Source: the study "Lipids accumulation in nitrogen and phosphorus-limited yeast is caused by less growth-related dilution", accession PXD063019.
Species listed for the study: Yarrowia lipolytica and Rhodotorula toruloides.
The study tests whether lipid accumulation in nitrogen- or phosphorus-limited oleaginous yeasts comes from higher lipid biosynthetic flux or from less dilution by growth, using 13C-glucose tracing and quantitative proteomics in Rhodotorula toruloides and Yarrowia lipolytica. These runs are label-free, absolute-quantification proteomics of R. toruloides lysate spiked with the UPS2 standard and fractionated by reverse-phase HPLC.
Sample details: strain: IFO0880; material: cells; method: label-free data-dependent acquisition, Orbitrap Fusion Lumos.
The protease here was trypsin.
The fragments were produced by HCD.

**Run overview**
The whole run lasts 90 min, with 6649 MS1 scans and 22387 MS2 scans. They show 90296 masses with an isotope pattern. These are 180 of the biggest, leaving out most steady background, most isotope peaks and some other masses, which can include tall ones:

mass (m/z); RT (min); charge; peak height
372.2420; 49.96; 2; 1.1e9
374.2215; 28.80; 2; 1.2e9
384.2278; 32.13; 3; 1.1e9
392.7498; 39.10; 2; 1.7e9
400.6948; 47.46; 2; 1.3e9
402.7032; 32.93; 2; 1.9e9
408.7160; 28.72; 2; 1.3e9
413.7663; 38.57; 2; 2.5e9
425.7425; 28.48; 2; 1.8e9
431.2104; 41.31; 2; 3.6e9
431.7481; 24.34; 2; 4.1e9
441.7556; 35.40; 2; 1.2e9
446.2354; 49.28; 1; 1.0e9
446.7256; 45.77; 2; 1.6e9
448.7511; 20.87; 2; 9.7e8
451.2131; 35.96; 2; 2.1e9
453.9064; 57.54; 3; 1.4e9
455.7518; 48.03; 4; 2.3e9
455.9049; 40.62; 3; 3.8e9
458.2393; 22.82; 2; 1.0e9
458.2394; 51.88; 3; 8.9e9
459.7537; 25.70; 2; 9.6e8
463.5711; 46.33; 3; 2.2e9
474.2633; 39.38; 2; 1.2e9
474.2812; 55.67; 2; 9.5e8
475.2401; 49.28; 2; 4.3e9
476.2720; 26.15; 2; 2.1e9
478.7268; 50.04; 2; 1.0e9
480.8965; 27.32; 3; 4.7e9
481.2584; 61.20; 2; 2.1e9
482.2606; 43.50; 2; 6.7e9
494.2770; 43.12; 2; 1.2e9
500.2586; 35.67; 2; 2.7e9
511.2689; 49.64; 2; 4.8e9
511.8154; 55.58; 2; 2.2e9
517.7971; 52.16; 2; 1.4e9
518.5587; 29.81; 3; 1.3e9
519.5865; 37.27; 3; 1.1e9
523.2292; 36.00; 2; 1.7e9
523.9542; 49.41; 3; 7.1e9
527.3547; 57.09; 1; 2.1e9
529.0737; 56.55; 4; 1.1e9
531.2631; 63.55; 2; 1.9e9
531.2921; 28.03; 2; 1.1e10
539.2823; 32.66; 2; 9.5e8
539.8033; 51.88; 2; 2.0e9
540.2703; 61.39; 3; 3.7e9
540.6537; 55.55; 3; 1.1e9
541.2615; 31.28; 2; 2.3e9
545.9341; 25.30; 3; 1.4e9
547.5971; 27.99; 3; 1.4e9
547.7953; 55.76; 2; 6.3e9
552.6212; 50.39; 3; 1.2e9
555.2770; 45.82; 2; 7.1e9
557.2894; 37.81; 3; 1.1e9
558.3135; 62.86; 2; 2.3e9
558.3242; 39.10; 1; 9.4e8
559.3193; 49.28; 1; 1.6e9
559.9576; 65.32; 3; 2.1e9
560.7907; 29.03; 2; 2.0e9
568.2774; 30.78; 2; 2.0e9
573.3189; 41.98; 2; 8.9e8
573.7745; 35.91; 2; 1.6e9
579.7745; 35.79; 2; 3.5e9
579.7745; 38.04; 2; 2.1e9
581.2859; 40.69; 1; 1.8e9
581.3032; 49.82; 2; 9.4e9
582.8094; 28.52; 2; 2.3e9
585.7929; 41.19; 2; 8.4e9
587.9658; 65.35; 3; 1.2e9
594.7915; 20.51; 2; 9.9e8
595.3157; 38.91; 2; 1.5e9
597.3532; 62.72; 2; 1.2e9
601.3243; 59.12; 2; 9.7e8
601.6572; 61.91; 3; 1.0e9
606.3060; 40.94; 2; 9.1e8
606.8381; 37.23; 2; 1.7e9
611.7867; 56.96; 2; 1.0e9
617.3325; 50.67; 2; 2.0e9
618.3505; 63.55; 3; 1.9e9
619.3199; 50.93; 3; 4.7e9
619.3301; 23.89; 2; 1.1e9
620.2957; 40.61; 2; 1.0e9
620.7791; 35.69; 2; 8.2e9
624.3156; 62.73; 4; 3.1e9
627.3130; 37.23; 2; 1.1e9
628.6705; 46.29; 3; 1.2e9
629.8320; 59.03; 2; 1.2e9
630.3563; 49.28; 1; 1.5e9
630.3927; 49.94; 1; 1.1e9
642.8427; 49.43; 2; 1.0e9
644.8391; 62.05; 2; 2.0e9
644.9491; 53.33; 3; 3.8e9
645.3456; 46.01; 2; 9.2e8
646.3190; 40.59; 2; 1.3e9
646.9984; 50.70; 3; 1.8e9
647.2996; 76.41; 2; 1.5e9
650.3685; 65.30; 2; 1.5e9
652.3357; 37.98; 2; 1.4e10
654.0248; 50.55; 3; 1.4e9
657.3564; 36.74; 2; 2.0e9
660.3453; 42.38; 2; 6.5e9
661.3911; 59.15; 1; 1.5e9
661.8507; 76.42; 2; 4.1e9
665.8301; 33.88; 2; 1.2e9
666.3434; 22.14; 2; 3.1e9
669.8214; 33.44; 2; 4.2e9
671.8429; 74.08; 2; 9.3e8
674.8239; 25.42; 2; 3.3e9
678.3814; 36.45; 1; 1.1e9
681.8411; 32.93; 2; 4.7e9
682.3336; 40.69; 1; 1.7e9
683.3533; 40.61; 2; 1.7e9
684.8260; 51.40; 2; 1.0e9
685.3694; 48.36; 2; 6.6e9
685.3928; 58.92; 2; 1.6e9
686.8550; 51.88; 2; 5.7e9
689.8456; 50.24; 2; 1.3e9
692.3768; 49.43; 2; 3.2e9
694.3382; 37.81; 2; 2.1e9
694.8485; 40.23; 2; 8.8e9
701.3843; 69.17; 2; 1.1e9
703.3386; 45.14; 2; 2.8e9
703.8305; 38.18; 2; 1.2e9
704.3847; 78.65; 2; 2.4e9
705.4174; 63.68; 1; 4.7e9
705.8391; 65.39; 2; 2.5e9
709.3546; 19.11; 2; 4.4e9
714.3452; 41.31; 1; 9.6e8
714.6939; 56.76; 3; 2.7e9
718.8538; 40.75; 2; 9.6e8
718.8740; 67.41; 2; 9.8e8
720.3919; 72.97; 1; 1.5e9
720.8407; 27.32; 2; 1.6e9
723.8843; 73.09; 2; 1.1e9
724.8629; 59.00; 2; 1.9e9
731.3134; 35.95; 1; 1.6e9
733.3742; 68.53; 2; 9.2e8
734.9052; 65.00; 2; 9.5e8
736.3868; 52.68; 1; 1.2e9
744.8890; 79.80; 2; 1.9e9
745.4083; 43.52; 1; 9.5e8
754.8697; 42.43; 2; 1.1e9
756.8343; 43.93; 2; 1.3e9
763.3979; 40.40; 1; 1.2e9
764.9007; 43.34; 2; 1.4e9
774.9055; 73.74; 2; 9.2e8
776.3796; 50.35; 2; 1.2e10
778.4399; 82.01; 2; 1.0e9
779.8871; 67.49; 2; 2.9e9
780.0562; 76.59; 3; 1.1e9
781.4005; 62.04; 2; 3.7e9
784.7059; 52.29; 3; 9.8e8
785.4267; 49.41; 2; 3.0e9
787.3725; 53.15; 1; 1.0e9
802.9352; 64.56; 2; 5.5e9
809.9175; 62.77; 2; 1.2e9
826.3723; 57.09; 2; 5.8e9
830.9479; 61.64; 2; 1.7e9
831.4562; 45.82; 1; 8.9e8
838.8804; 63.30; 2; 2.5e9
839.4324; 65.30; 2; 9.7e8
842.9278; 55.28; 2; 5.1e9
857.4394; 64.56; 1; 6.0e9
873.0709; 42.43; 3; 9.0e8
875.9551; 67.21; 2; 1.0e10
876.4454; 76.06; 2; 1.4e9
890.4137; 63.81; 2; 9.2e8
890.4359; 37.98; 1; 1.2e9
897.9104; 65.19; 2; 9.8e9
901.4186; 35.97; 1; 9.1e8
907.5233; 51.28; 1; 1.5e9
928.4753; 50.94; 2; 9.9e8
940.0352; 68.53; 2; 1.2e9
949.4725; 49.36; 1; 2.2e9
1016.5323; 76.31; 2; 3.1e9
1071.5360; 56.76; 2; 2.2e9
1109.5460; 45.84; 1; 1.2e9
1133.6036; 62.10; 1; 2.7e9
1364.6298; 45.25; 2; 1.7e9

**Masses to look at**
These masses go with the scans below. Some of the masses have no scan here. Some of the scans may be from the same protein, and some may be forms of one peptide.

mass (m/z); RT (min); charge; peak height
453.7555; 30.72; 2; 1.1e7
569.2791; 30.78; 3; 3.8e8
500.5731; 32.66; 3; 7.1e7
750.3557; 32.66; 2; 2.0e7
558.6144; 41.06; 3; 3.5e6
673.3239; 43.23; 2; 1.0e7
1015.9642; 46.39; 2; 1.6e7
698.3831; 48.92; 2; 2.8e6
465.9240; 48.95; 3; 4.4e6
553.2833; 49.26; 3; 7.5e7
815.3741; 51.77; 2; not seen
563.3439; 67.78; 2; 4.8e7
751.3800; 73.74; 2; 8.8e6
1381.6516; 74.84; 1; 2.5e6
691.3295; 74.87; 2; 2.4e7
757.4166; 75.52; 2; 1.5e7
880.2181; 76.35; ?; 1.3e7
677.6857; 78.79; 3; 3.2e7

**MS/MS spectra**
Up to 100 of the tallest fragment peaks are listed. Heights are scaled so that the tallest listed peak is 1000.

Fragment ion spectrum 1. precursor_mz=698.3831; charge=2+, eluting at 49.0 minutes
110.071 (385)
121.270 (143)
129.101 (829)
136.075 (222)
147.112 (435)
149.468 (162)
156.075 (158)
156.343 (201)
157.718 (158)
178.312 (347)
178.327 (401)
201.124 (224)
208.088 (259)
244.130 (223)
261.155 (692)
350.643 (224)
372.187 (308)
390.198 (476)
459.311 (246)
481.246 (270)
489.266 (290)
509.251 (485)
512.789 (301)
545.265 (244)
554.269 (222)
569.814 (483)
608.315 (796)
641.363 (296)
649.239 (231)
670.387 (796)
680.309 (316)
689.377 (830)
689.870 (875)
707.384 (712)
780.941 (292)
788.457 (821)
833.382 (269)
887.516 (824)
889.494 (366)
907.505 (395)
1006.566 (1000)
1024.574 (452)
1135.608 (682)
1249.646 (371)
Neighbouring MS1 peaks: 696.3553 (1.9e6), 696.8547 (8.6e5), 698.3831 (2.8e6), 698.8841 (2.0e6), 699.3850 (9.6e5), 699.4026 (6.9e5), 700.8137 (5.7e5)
Likeliest peptide: SGLNHVVSLVENK
Match confidence: firm, 99%
Fragment matches: 147.112 (y1); 261.155 (y2); 390.198 (y3); 489.266 (y4); 689.377 (y6); 788.457 (y7); 887.516 (y8); 1024.574 (y9); 512.789 (y9^2+); 569.814 (y10^2+); 372.187 (b4); 509.251 (b5); 608.315 (b6); 707.384 (b7); 907.505 (b9); 1006.566 (b10); 1135.608 (b11); 1249.646 (b12); 129.101 (y1-H2O); 244.130 (y2-NH3); 889.494 (b9-H2O); 689.870 (parent-NH3^2+); 201.124 (internal-SL); 110.071 (imm(H))

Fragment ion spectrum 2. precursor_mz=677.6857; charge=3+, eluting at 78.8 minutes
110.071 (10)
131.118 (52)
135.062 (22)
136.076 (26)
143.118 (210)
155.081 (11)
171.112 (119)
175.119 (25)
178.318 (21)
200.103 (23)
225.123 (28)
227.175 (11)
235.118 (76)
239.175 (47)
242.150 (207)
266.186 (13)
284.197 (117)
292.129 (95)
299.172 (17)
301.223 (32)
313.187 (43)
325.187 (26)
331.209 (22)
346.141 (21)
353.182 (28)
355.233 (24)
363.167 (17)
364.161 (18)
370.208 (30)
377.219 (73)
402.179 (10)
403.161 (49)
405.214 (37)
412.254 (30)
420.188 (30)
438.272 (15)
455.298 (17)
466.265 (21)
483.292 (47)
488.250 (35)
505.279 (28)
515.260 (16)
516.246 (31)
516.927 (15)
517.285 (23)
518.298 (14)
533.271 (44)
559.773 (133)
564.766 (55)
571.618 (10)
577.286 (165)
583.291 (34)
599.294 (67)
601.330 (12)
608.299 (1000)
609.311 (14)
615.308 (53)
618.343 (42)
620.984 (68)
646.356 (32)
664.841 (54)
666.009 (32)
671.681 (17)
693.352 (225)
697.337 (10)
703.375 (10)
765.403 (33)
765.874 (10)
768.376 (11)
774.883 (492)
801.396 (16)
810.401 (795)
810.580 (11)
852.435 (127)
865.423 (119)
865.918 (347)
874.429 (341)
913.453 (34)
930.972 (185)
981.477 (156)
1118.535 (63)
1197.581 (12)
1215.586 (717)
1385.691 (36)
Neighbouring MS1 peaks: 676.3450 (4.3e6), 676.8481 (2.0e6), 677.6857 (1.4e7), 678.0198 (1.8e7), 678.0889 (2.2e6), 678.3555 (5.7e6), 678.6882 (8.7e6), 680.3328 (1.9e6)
Likeliest peptide: GLLQAYGIPHESFTWGVR
Match confidence: firm, 99%
Fragment matches: 175.119 (y1); 331.209 (y3); 517.285 (y4); 765.403 (y6); 852.435 (y7); 981.477 (y8); 1118.535 (y9); 559.773 (y9^2+); 1215.586 (y10); 608.299 (y10^2+); 664.841 (y11^2+); 1385.691 (y12); 693.352 (y12^2+); 774.883 (y13^2+); 810.401 (y14^2+); 874.429 (y15^2+); 583.291 (y15^3+); 930.972 (y16^2+); 620.984 (y16^3+); 171.112 (b2); 284.197 (b3); 412.254 (b4); 483.292 (b5); 646.356 (b6); 703.375 (b7); 1197.581 (y10-H2O); 599.294 (y10-H2O^2+); 765.874 (y13-H2O^2+); 801.396 (y14-H2O^2+); 865.423 (y15-H2O^2+); 865.918 (y15-NH3^2+); 266.186 (b3-H2O); 466.265 (b5-NH3); 143.118 (a2); 455.298 (a5); 671.681 (parent-H2O^3+); 200.103 (internal-QA); 227.175 (internal-LL); 235.118 (internal-PH); 242.150 (internal-LQ); 292.129 (internal-AYG); 313.187 (internal-LQA); 355.233 (internal-LLQ); 363.167 (internal-QAY); 364.161 (internal-PHE); 405.214 (internal-AYGI); 420.188 (internal-QAYG); 110.071 (imm(H)); 136.076 (imm(Y))

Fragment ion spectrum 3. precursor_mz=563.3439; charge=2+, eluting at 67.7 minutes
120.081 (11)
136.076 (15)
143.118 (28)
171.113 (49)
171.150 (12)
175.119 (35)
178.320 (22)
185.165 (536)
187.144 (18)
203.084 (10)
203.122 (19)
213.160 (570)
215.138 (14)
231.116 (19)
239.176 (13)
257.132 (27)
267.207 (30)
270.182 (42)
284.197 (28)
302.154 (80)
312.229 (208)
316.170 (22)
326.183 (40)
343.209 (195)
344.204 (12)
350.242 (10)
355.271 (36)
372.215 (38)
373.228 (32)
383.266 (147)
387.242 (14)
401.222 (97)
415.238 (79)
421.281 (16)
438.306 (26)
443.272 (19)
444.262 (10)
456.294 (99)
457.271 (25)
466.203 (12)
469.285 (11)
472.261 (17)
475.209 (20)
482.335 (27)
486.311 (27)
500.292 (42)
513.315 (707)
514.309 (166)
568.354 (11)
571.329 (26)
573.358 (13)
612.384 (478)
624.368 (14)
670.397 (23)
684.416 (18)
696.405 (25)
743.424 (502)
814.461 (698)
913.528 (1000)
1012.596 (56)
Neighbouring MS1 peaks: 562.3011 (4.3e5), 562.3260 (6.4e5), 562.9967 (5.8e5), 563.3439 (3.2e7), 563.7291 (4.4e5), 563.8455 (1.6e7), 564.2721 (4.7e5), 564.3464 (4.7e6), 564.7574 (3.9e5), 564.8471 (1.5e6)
Likeliest peptide: IVVAMVGLPAR
Match confidence: firm, 99%
Fragment matches: 175.119 (y1); 343.209 (y3); 456.294 (y4); 513.315 (y5); 612.384 (y6); 743.424 (y7); 372.215 (y7^2+); 814.461 (y8); 913.528 (y9); 457.271 (y9^2+); 1012.596 (y10); 213.160 (b2); 312.229 (b3); 383.266 (b4); 514.309 (b5); 670.397 (b7); 326.183 (y3-NH3); 185.165 (a2); 355.271 (a4); 486.311 (a5); 143.118 (internal-VA-CO); 171.113 (internal-VA); 203.084 (internal-AM); 203.122 (internal-MV-CO); 231.116 (internal-MV); 270.182 (internal-VVA); 302.154 (internal-VAM); 401.222 (internal-VVAM)

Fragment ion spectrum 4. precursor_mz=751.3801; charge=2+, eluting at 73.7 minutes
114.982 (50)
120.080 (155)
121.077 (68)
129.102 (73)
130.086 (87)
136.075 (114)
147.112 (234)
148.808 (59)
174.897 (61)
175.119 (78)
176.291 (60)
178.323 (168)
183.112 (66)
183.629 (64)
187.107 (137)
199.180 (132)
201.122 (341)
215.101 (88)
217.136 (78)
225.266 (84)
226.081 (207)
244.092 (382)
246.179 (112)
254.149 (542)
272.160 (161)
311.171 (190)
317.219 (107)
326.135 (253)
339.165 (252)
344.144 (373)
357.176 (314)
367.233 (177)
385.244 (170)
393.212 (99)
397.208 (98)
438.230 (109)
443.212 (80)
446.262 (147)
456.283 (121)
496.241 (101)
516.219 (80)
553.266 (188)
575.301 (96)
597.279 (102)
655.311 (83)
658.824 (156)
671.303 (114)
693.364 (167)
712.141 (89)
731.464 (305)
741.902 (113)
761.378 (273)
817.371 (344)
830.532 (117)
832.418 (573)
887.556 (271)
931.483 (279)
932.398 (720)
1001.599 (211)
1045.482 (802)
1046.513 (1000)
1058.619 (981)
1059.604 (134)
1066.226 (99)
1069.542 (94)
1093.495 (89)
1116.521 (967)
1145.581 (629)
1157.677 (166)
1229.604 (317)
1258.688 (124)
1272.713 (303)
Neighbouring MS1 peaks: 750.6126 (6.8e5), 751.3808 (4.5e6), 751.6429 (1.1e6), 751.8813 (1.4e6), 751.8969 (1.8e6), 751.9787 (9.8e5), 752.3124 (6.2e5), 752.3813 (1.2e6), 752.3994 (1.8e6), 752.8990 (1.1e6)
Likeliest peptide: ENLVDVAWEVEAK
Match confidence: tentative, 60%
Other candidates: ENLVDVAWEAEVK (speculative, 30%)
More than one sequence is compatible with the scan.
Fragment matches (best match): 147.112 (y1); 446.262 (y4); 575.301 (y5); 761.378 (y6); 832.418 (y7); 931.483 (y8); 1046.513 (y9); 1145.581 (y10); 244.092 (b2); 357.176 (b3); 129.102 (y1-H2O); 130.086 (y1-NH3); 201.122 (y2-NH3); 226.081 (b2-H2O); 339.165 (b3-H2O); 438.230 (b4-H2O)

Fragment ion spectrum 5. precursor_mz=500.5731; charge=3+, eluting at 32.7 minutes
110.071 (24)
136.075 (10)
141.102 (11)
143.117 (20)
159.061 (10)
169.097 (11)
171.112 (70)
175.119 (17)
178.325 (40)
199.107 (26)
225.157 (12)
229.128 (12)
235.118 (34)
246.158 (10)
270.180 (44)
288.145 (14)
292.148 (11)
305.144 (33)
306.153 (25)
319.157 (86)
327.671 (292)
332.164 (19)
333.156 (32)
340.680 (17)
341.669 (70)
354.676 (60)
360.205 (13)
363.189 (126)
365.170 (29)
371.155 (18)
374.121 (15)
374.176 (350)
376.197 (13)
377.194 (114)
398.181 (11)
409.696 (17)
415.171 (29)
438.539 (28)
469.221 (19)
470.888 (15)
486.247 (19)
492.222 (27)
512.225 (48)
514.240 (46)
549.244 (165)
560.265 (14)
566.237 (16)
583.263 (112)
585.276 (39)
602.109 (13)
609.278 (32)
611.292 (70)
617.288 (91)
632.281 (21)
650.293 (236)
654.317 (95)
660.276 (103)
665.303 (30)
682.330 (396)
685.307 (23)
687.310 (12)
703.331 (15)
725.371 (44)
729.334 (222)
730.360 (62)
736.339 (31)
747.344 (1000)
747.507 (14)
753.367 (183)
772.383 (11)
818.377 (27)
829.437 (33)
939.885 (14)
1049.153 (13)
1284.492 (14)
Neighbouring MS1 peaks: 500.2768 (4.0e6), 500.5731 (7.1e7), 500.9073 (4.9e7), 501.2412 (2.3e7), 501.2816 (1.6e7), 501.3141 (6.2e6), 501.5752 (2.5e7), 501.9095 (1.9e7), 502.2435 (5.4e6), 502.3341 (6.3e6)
Likeliest peptide: APHYNVAPTGDMAR
Match confidence: firm, 99%
Fragment matches: 175.119 (y1); 246.158 (y2); 377.194 (y3); 492.222 (y4); 549.244 (y5); 650.293 (y6); 747.344 (y7); 374.176 (y7^2+); 818.377 (y8); 409.696 (y8^2+); 169.097 (b2); 306.153 (b3); 469.221 (b4); 583.263 (b5); 682.330 (b6); 341.669 (b6^2+); 753.367 (b7); 229.128 (y2-NH3); 632.281 (y6-H2O); 729.334 (y7-H2O); 365.170 (y7-H2O^2+); 288.145 (b3-H2O); 566.237 (b5-NH3); 665.303 (b6-NH3); 333.156 (b6-NH3^2+); 736.339 (b7-NH3); 141.102 (a2); 725.371 (a7); 143.117 (internal-VA-CO); 171.112 (internal-VA); 199.107 (internal-PT); 235.118 (internal-PH); 371.155 (internal-PTGD); 398.181 (internal-PHY); 415.171 (internal-HYN); 512.225 (internal-PHYN); 514.240 (internal-HYNV); 611.292 (internal-PHYNV); 110.071 (imm(H)); 136.075 (imm(Y))

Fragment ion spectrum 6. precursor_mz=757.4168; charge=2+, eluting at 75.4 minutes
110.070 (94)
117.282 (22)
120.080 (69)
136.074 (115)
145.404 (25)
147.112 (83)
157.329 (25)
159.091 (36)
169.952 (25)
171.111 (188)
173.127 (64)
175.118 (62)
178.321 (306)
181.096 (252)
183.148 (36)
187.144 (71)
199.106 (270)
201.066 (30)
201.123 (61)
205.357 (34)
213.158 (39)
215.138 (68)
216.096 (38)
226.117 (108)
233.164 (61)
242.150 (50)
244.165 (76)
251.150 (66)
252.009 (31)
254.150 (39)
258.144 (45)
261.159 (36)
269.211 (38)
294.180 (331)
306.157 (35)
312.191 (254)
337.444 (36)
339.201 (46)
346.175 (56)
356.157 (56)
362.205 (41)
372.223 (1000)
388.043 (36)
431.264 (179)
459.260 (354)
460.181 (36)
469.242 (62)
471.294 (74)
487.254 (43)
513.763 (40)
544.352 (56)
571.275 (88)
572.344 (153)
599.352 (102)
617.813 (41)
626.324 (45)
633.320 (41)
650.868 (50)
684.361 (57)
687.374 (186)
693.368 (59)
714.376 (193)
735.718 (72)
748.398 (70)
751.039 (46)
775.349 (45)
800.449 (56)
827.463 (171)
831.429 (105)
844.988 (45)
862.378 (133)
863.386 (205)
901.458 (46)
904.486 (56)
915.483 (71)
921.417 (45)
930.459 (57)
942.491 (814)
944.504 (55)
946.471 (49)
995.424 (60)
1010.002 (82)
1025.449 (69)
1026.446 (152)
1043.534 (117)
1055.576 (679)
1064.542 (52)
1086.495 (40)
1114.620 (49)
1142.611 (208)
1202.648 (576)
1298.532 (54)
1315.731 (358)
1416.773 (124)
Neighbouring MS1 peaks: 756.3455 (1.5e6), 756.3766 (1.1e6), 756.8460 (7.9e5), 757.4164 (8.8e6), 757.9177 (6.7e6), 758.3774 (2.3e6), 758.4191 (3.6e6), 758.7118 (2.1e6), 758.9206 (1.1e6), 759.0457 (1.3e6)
Likeliest peptide: PTLFIDIDQVPQK
Match confidence: firm, 99%
Fragment matches: 147.112 (y1); 372.223 (y3); 471.294 (y4); 599.352 (y5); 714.376 (y6); 827.463 (y7); 942.491 (y8); 1055.576 (y9); 1202.648 (y10); 1315.731 (y11); 1416.773 (y12); 199.106 (b2); 312.191 (b3); 459.260 (b4); 572.344 (b5); 687.374 (b6); 800.449 (b7); 915.483 (b8); 1043.534 (b9); 1142.611 (b10); 258.144 (y2-NH3); 181.096 (b2-H2O); 294.180 (b3-H2O); 171.111 (a2); 431.264 (a4); 544.352 (a5); 1114.620 (a10); 748.398 (parent-H2O^2+); 187.144 (internal-TL-CO); 215.138 (internal-TL); 226.117 (internal-PQ); 233.164 (internal-LF-CO); 261.159 (internal-LF); 362.205 (internal-TLF); 120.080 (imm(F))

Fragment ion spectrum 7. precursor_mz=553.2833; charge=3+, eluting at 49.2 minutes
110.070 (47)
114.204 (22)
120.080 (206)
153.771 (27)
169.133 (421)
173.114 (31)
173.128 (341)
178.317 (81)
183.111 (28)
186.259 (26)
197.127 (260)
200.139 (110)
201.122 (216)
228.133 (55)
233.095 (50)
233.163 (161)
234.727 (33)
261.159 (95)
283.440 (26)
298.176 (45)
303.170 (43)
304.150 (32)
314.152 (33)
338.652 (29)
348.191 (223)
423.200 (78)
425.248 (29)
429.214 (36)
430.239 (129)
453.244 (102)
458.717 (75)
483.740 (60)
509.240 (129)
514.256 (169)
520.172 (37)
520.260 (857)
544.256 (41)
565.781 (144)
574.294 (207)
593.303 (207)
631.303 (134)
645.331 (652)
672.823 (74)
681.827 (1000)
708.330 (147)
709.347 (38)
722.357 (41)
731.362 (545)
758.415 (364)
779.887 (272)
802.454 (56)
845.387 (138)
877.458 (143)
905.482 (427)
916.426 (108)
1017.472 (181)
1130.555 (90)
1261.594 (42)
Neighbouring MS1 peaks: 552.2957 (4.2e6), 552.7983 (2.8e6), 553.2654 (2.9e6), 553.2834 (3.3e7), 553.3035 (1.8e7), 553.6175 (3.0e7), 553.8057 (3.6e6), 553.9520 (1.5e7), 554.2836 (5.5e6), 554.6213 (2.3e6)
Likeliest peptide: VPVTMLTAHDYPSAR
Match confidence: firm, 99%
Fragment matches: 430.239 (y4); 593.303 (y5); 708.330 (y6); 845.387 (y7); 423.200 (y7^2+); 916.426 (y8); 458.717 (y8^2+); 1017.472 (y9); 509.240 (y9^2+); 1130.555 (y10); 565.781 (y10^2+); 1261.594 (y11); 631.303 (y11^2+); 681.827 (y12^2+); 731.362 (y13^2+); 779.887 (y14^2+); 520.260 (y14^3+); 197.127 (b2); 672.823 (y12-H2O^2+); 722.357 (y13-H2O^2+); 169.133 (a2); 173.128 (internal-VT-CO); 183.111 (internal-VT-H2O); 201.122 (internal-VT); 233.095 (internal-TM); 298.176 (internal-PVT); 429.214 (internal-PVTM); 110.070 (imm(H))

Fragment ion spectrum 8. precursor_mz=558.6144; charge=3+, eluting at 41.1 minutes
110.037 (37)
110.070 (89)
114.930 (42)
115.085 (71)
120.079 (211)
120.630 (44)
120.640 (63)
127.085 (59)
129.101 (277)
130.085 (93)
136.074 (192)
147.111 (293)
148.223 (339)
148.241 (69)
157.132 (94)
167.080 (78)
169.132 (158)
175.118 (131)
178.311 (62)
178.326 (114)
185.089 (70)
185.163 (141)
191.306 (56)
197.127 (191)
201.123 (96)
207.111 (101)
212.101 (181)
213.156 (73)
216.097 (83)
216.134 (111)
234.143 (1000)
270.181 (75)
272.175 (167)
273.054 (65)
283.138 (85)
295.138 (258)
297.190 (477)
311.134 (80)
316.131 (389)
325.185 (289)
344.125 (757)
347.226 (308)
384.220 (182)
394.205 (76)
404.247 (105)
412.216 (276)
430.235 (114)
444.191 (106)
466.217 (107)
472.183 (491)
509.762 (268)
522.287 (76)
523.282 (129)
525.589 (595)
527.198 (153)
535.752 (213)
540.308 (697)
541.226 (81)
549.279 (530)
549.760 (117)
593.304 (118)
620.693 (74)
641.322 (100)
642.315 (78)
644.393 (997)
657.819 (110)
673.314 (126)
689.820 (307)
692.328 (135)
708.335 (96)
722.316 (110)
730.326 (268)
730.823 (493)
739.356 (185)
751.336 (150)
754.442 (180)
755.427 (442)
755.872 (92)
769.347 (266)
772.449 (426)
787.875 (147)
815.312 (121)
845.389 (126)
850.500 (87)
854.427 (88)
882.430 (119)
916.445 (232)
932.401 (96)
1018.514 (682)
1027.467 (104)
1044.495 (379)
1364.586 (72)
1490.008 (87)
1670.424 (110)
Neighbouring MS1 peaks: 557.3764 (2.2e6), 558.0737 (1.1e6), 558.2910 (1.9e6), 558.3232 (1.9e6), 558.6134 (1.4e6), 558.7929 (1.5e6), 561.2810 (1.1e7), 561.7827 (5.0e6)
Relative to scan 7, the neutral mass is about 15.99 Da heavier. Shared peaks include that scan's b2, y4, y5, y6, y7 and y8. Moved by the same mass, divided by the ion's charge: scan 7's y12^2+ to 689.820, y13^2+ to 739.356, y14^2+ to 787.875, y14^3+ to 525.589.
Likeliest peptide: VPVTM(ox)LTAHDYPSAR
Match confidence: good, 90%
Fragment matches: 175.118 (y1); 430.235 (y4); 593.304 (y5); 708.335 (y6); 845.389 (y7); 916.445 (y8); 689.820 (y12^2+); 739.356 (y13^2+); 787.875 (y14^2+); 525.589 (y14^3+); 197.127 (b2); 207.111 (y4-NH3^2+); 657.819 (y12-CH4SO^2+); 169.132 (a2); 110.070 (imm(H)); 136.074 (imm(Y))

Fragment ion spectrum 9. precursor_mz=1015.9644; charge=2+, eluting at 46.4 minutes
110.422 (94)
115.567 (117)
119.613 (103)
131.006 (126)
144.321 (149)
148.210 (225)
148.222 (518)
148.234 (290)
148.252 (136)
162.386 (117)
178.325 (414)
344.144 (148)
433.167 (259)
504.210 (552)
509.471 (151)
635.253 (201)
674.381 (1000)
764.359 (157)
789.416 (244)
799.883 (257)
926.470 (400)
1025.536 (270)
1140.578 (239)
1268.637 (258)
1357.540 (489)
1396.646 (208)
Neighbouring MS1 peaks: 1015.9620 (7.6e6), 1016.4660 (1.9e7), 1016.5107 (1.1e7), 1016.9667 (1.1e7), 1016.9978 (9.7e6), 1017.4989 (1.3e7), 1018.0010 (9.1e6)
Likeliest peptide: (pyro)-QTGYAMQQDVHDPTTTVR
Match confidence: firm, 99%
Fragment matches: 674.381 (y6); 789.416 (y7); 926.470 (y8); 1025.536 (y9); 1140.578 (y10); 1268.637 (y11); 764.359 (y13^2+); 799.883 (y14^2+); 433.167 (b4); 504.210 (b5); 635.253 (b6); 1357.540 (b12)

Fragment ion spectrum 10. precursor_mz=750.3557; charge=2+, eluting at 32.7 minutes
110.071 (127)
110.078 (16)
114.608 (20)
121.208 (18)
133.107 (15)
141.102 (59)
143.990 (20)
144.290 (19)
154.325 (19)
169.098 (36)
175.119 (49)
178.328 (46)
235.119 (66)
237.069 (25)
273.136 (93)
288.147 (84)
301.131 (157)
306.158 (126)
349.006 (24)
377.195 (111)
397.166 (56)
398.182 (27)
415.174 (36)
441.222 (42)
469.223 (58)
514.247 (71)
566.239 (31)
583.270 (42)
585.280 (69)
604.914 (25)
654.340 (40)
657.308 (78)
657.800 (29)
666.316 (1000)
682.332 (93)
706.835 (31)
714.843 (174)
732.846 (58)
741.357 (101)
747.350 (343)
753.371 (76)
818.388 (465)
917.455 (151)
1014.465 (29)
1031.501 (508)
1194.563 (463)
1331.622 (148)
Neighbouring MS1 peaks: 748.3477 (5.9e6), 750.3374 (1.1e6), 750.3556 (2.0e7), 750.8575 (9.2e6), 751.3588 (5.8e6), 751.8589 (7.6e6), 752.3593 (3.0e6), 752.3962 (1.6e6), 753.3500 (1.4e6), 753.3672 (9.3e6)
The same neutral mass as scan 5, in a different charge state and at about the same time. Shared peaks include that scan's b4, b5, b6, b7, y1, y3, y7 and y8.
Likeliest peptide: APHYNVAPTGDMAR
Match confidence: firm, 99%
Fragment matches: 175.119 (y1); 377.195 (y3); 747.350 (y7); 818.388 (y8); 917.455 (y9); 1031.501 (y10); 1194.563 (y11); 1331.622 (y12); 666.316 (y12^2+); 714.843 (y13^2+); 169.098 (b2); 306.158 (b3); 469.223 (b4); 583.270 (b5); 682.332 (b6); 753.371 (b7); 1014.465 (y10-NH3); 657.308 (y12-H2O^2+); 657.800 (y12-NH3^2+); 288.147 (b3-H2O); 566.239 (b5-NH3); 141.102 (a2); 654.340 (a6); 741.357 (parent-H2O^2+); 235.119 (internal-PH); 273.136 (internal-HY-CO); 301.131 (internal-HY); 398.182 (internal-PHY); 415.174 (internal-HYN); 514.247 (internal-HYNV); 110.071 (imm(H))

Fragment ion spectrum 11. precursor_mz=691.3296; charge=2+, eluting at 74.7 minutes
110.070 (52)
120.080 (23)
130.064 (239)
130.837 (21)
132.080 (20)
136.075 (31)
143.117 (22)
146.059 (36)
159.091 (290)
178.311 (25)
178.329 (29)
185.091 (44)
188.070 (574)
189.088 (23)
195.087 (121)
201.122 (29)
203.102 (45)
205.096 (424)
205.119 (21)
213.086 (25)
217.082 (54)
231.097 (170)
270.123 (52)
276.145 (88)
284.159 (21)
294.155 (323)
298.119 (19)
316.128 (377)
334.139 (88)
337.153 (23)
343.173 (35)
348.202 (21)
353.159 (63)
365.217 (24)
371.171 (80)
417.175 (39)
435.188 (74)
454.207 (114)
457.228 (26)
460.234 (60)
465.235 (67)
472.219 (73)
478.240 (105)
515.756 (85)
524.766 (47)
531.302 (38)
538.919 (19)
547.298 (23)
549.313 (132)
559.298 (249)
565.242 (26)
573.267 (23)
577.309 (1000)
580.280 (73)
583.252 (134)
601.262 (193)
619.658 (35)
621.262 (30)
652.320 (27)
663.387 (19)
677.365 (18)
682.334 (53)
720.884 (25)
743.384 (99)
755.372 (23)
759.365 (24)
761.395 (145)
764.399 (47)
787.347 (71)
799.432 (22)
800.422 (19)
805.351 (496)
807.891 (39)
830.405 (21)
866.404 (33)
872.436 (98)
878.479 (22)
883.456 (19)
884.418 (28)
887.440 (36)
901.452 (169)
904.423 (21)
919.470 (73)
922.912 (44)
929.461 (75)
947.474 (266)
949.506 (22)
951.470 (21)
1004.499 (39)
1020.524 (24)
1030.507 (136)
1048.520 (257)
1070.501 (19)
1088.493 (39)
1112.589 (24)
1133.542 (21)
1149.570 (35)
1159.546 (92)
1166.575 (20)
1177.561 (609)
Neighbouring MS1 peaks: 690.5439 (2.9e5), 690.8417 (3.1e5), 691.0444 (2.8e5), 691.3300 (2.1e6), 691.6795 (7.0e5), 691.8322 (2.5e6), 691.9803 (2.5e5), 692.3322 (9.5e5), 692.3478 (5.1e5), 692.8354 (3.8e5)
Likeliest peptide: HGVPSVPSWTEW
Match confidence: firm, 99%
Fragment matches: 205.096 (y1); 334.139 (y2); 435.188 (y3); 621.262 (y4); 805.351 (y6); 904.423 (y7); 1088.493 (y9); 195.087 (b2); 294.155 (b3); 478.240 (b5); 577.309 (b6); 761.395 (b8); 947.474 (b9); 1048.520 (b10); 524.766 (b10^2+); 1177.561 (b11); 316.128 (y2-H2O); 417.175 (y3-H2O); 787.347 (y6-H2O); 1070.501 (y9-H2O); 276.145 (b3-H2O); 460.234 (b5-H2O); 559.298 (b6-H2O); 743.384 (b8-H2O); 929.461 (b9-H2O); 465.235 (b9-H2O^2+); 1030.507 (b10-H2O); 515.756 (b10-H2O^2+); 1159.546 (b11-H2O); 580.280 (b11-H2O^2+); 549.313 (a6); 1020.524 (a10); 1149.570 (a11); 682.334 (parent-H2O^2+); 185.091 (internal-PS); 203.102 (internal-TE-CO); 213.086 (internal-TE-H2O); 231.097 (internal-TE); 284.159 (internal-VPS); 353.159 (internal-PSW-H2O); 371.171 (internal-PSW); 472.219 (internal-PSWT); 601.262 (internal-PSWTE); 110.070 (imm(H)); 159.091 (imm(W))

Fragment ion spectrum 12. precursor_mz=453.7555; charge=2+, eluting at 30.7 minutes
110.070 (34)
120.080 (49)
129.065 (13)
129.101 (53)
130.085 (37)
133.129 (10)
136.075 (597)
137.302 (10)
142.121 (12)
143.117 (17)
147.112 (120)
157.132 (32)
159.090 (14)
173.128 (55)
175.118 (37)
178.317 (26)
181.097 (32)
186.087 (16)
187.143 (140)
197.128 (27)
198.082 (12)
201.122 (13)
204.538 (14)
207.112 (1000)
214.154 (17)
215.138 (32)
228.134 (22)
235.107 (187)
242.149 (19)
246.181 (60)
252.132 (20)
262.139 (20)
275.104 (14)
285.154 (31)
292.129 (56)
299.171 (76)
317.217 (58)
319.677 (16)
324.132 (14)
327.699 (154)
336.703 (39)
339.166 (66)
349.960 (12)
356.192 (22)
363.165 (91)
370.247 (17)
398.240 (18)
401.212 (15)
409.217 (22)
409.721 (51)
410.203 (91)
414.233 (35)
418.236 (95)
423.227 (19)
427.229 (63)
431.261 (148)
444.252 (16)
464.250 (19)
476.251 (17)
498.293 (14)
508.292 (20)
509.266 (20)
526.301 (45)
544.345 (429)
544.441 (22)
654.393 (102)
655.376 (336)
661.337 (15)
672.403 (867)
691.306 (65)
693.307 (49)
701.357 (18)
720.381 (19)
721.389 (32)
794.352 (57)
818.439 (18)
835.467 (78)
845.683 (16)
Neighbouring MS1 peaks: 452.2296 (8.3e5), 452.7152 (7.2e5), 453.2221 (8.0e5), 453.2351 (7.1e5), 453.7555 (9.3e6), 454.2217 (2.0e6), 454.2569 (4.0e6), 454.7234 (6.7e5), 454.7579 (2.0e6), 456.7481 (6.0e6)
Likeliest peptide: AYQINAVK
Match confidence: firm, 99%
Fragment matches: 147.112 (y1); 246.181 (y2); 317.217 (y3); 431.261 (y4); 544.345 (y5); 672.403 (y6); 336.703 (y6^2+); 835.467 (y7); 418.236 (y7^2+); 235.107 (b2); 363.165 (b3); 476.251 (b4); 661.337 (b6); 129.101 (y1-H2O); 130.085 (y1-NH3); 414.233 (y4-NH3); 655.376 (y6-NH3); 818.439 (y7-NH3); 409.721 (y7-NH3^2+); 207.112 (a2); 186.087 (internal-NA); 214.154 (internal-QI-CO); 228.134 (internal-IN); 242.149 (internal-QI); 285.154 (internal-NAV); 292.129 (internal-YQ); 299.171 (internal-INA); 356.192 (internal-QIN); 398.240 (internal-INAV); 427.229 (internal-QINA); 136.075 (imm(Y))

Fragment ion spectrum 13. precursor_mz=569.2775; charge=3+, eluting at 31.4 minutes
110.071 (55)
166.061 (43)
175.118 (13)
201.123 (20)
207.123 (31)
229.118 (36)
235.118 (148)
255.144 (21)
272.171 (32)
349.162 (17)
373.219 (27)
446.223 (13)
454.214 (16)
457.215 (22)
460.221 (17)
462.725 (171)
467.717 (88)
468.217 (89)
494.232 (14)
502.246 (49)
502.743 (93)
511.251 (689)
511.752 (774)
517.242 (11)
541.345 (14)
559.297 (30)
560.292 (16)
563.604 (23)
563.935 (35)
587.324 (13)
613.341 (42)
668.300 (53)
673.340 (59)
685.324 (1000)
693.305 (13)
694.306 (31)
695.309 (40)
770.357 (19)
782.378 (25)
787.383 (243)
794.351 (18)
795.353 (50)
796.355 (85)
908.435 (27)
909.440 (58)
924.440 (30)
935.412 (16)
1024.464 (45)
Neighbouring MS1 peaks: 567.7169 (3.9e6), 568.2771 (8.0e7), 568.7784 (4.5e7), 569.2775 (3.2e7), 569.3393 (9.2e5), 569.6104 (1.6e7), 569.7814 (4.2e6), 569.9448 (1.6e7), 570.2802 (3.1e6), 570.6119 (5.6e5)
Likeliest peptide: RNGELDPHNNWTPR
Match confidence: firm, 99%
Fragment matches: 175.118 (y1); 272.171 (y2); 373.219 (y3); 559.297 (y4); 673.340 (y5); 787.383 (y6); 924.440 (y7); 462.725 (y7^2+); 511.251 (y8^2+); 457.215 (b4); 685.324 (b6); 782.378 (b7); 460.221 (b8^2+); 517.242 (b9^2+); 255.144 (y2-NH3); 770.357 (y6-NH3); 454.214 (y7-NH3^2+); 502.246 (y8-H2O^2+); 502.743 (y8-NH3^2+); 668.300 (b6-NH3); 563.604 (parent-NH3^3+); 201.123 (internal-LD-CO); 207.123 (internal-PH-CO); 229.118 (internal-LD); 235.118 (internal-PH); 349.162 (internal-PHN); 110.071 (imm(H)); 511.752 (y8^2+ M+1); 563.935 (parent-NH3^3+ M+1)

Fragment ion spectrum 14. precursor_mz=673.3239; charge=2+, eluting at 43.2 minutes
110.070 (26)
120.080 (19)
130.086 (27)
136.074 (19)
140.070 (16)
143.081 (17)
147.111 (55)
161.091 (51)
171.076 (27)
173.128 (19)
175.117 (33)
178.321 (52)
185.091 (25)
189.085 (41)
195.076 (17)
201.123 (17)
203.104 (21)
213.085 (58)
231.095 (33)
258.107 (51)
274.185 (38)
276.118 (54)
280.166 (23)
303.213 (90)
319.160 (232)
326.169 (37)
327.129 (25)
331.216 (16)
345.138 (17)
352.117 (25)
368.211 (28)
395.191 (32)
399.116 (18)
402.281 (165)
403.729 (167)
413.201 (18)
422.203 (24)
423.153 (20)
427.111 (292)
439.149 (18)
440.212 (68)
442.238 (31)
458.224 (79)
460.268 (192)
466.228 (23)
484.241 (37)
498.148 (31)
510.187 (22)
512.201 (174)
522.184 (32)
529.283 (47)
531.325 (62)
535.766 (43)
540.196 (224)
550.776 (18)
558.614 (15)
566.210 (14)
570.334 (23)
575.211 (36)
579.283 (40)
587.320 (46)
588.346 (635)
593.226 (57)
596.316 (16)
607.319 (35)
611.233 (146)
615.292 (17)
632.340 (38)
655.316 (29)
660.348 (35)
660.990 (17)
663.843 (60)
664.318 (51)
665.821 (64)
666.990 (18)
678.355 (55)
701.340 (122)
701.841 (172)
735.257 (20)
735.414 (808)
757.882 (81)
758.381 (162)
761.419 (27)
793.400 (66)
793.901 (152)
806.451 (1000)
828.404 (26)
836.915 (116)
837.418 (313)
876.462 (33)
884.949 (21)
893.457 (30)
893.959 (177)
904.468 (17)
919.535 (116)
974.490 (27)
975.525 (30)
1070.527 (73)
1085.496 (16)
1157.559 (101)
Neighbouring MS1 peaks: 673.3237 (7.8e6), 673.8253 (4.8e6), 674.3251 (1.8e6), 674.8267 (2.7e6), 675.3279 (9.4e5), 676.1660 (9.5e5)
Likeliest peptide: TSSC(triox)LAFGEVRK
Match confidence: good, 90%
Fragment matches: 147.111 (y1); 303.213 (y2); 402.281 (y3); 531.325 (y4); 588.346 (y5); 735.414 (y6); 368.211 (y6^2+); 806.451 (y7); 403.729 (y7^2+); 919.535 (y8); 460.268 (y8^2+); 1070.527 (y9); 535.766 (y9^2+); 1157.559 (y10); 579.283 (y10^2+); 189.085 (b2); 276.118 (b3); 427.111 (b4); 540.196 (b5); 611.233 (b6); 130.086 (y1-NH3); 570.334 (y5-H2O); 171.076 (b2-H2O); 258.107 (b3-H2O); 522.184 (b5-H2O); 593.226 (b6-H2O); 161.091 (a2); 399.116 (a4); 512.201 (a5); 664.318 (parent-H2O^2+); 352.117 (internal-SC(triox)L); 423.153 (internal-SC(triox)LA); 439.149 (internal-SSC(triox)L); 442.238 (internal-GEVR); 120.080 (imm(F))

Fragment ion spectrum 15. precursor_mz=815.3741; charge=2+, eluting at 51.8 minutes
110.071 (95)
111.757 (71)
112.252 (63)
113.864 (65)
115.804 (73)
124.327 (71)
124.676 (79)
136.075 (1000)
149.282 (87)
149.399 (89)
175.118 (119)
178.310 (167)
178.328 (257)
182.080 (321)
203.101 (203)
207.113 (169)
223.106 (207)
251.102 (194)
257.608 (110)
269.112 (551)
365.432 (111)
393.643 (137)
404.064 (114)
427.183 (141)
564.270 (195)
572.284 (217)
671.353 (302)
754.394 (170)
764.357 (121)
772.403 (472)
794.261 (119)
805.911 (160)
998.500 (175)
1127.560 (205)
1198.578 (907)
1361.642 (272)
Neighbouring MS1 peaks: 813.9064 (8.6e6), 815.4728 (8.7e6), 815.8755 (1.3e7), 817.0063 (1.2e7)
Likeliest peptide: YATVHVTPEEAYSY
Match confidence: firm, 99%
Fragment matches: 182.080 (y1); 269.112 (y2); 572.284 (b5); 671.353 (b6); 772.403 (b7); 998.500 (b9); 564.270 (b10^2+); 1198.578 (b11); 1361.642 (b12); 251.102 (y2-H2O); 754.394 (b7-H2O); 207.113 (a2); 427.183 (internal-PEEA); 110.071 (imm(H)); 136.075 (imm(Y))

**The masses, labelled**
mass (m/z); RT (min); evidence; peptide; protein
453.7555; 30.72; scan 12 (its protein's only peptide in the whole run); AYQINAVK; UDP-glucuronic acid decarboxylase 1 (A0A0K3CHF6) (rests on one peptide)
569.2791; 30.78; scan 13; RNGELDPHNNWTPR; Phytanoyl-CoA dioxygenase (A0A2T0AEV2)
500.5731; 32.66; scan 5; APHYNVAPTGDMAR; Phytanoyl-CoA dioxygenase (A0A2T0AEV2)
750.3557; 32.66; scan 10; APHYNVAPTGDMAR; Phytanoyl-CoA dioxygenase (A0A2T0AEV2)
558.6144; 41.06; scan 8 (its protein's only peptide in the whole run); VPVTM(ox)LTAHDYPSAR; 3-methyl-2-oxobutanoate hydroxymethyltransferase (A0A0K3C5U5) (rests on one peptide)
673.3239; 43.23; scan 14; TSSC(triox)LAFGEVRK; 60S ribosomal protein L8 (A0A061B9L5)
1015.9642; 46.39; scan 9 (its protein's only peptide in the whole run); (pyro)-QTGYAMQQDVHDPTTTVR; ABC-2 type transporter-domain containing protein (A0A2T0A989) (rests on one peptide)
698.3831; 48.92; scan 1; SGLNHVVSLVENK; 60S ribosomal protein L8 (A0A061B9L5)
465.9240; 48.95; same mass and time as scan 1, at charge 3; SGLNHVVSLVENK; 60S ribosomal protein L8 (A0A061B9L5)
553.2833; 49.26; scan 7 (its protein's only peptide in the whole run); VPVTMLTAHDYPSAR; 3-methyl-2-oxobutanoate hydroxymethyltransferase (A0A0K3C5U5) (rests on one peptide)
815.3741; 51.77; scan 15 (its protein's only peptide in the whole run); YATVHVTPEEAYSY; Adenosylmethionine decarboxylase (A0A2S9ZXG7) (rests on one peptide)
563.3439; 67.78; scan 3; IVVAMVGLPAR; fructose-2,6-bisphosphate 2-phosphatase (A0A2T0A6I4)
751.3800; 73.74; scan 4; ENLVDVAWEVEAK (uncertain); -
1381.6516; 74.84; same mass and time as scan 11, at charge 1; HGVPSVPSWTEW; Creatinase/aminopeptidase (A0A2T0A2N5)
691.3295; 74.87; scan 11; HGVPSVPSWTEW; Creatinase/aminopeptidase (A0A2T0A2N5)
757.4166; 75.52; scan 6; PTLFIDIDQVPQK; Creatinase/aminopeptidase (A0A2T0A2N5)
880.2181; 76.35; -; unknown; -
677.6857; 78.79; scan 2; GLLQAYGIPHESFTWGVR; Phytanoyl-CoA dioxygenase (A0A2T0AEV2)

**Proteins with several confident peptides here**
- Scans 1 and 14: 2 peptides of 60S ribosomal protein L8 (RHTO0S_09e06436g, A0A061B9L5). These scans cover residues 132-144 and 192-203 of its 262 residues.
- Scans 2, 5, 10 and 13: 3 peptides of Phytanoyl-CoA dioxygenase (AAT19DRAFT_11964, A0A2T0AEV2). These scans cover residues 140-157, 294-307 and 357-370 of its 392 residues.
- Scans 6 and 11: 2 peptides of Creatinase/aminopeptidase (AAT19DRAFT_9594, A0A2T0A2N5). These scans cover residues 114-125 and 286-298 of its 673 residues.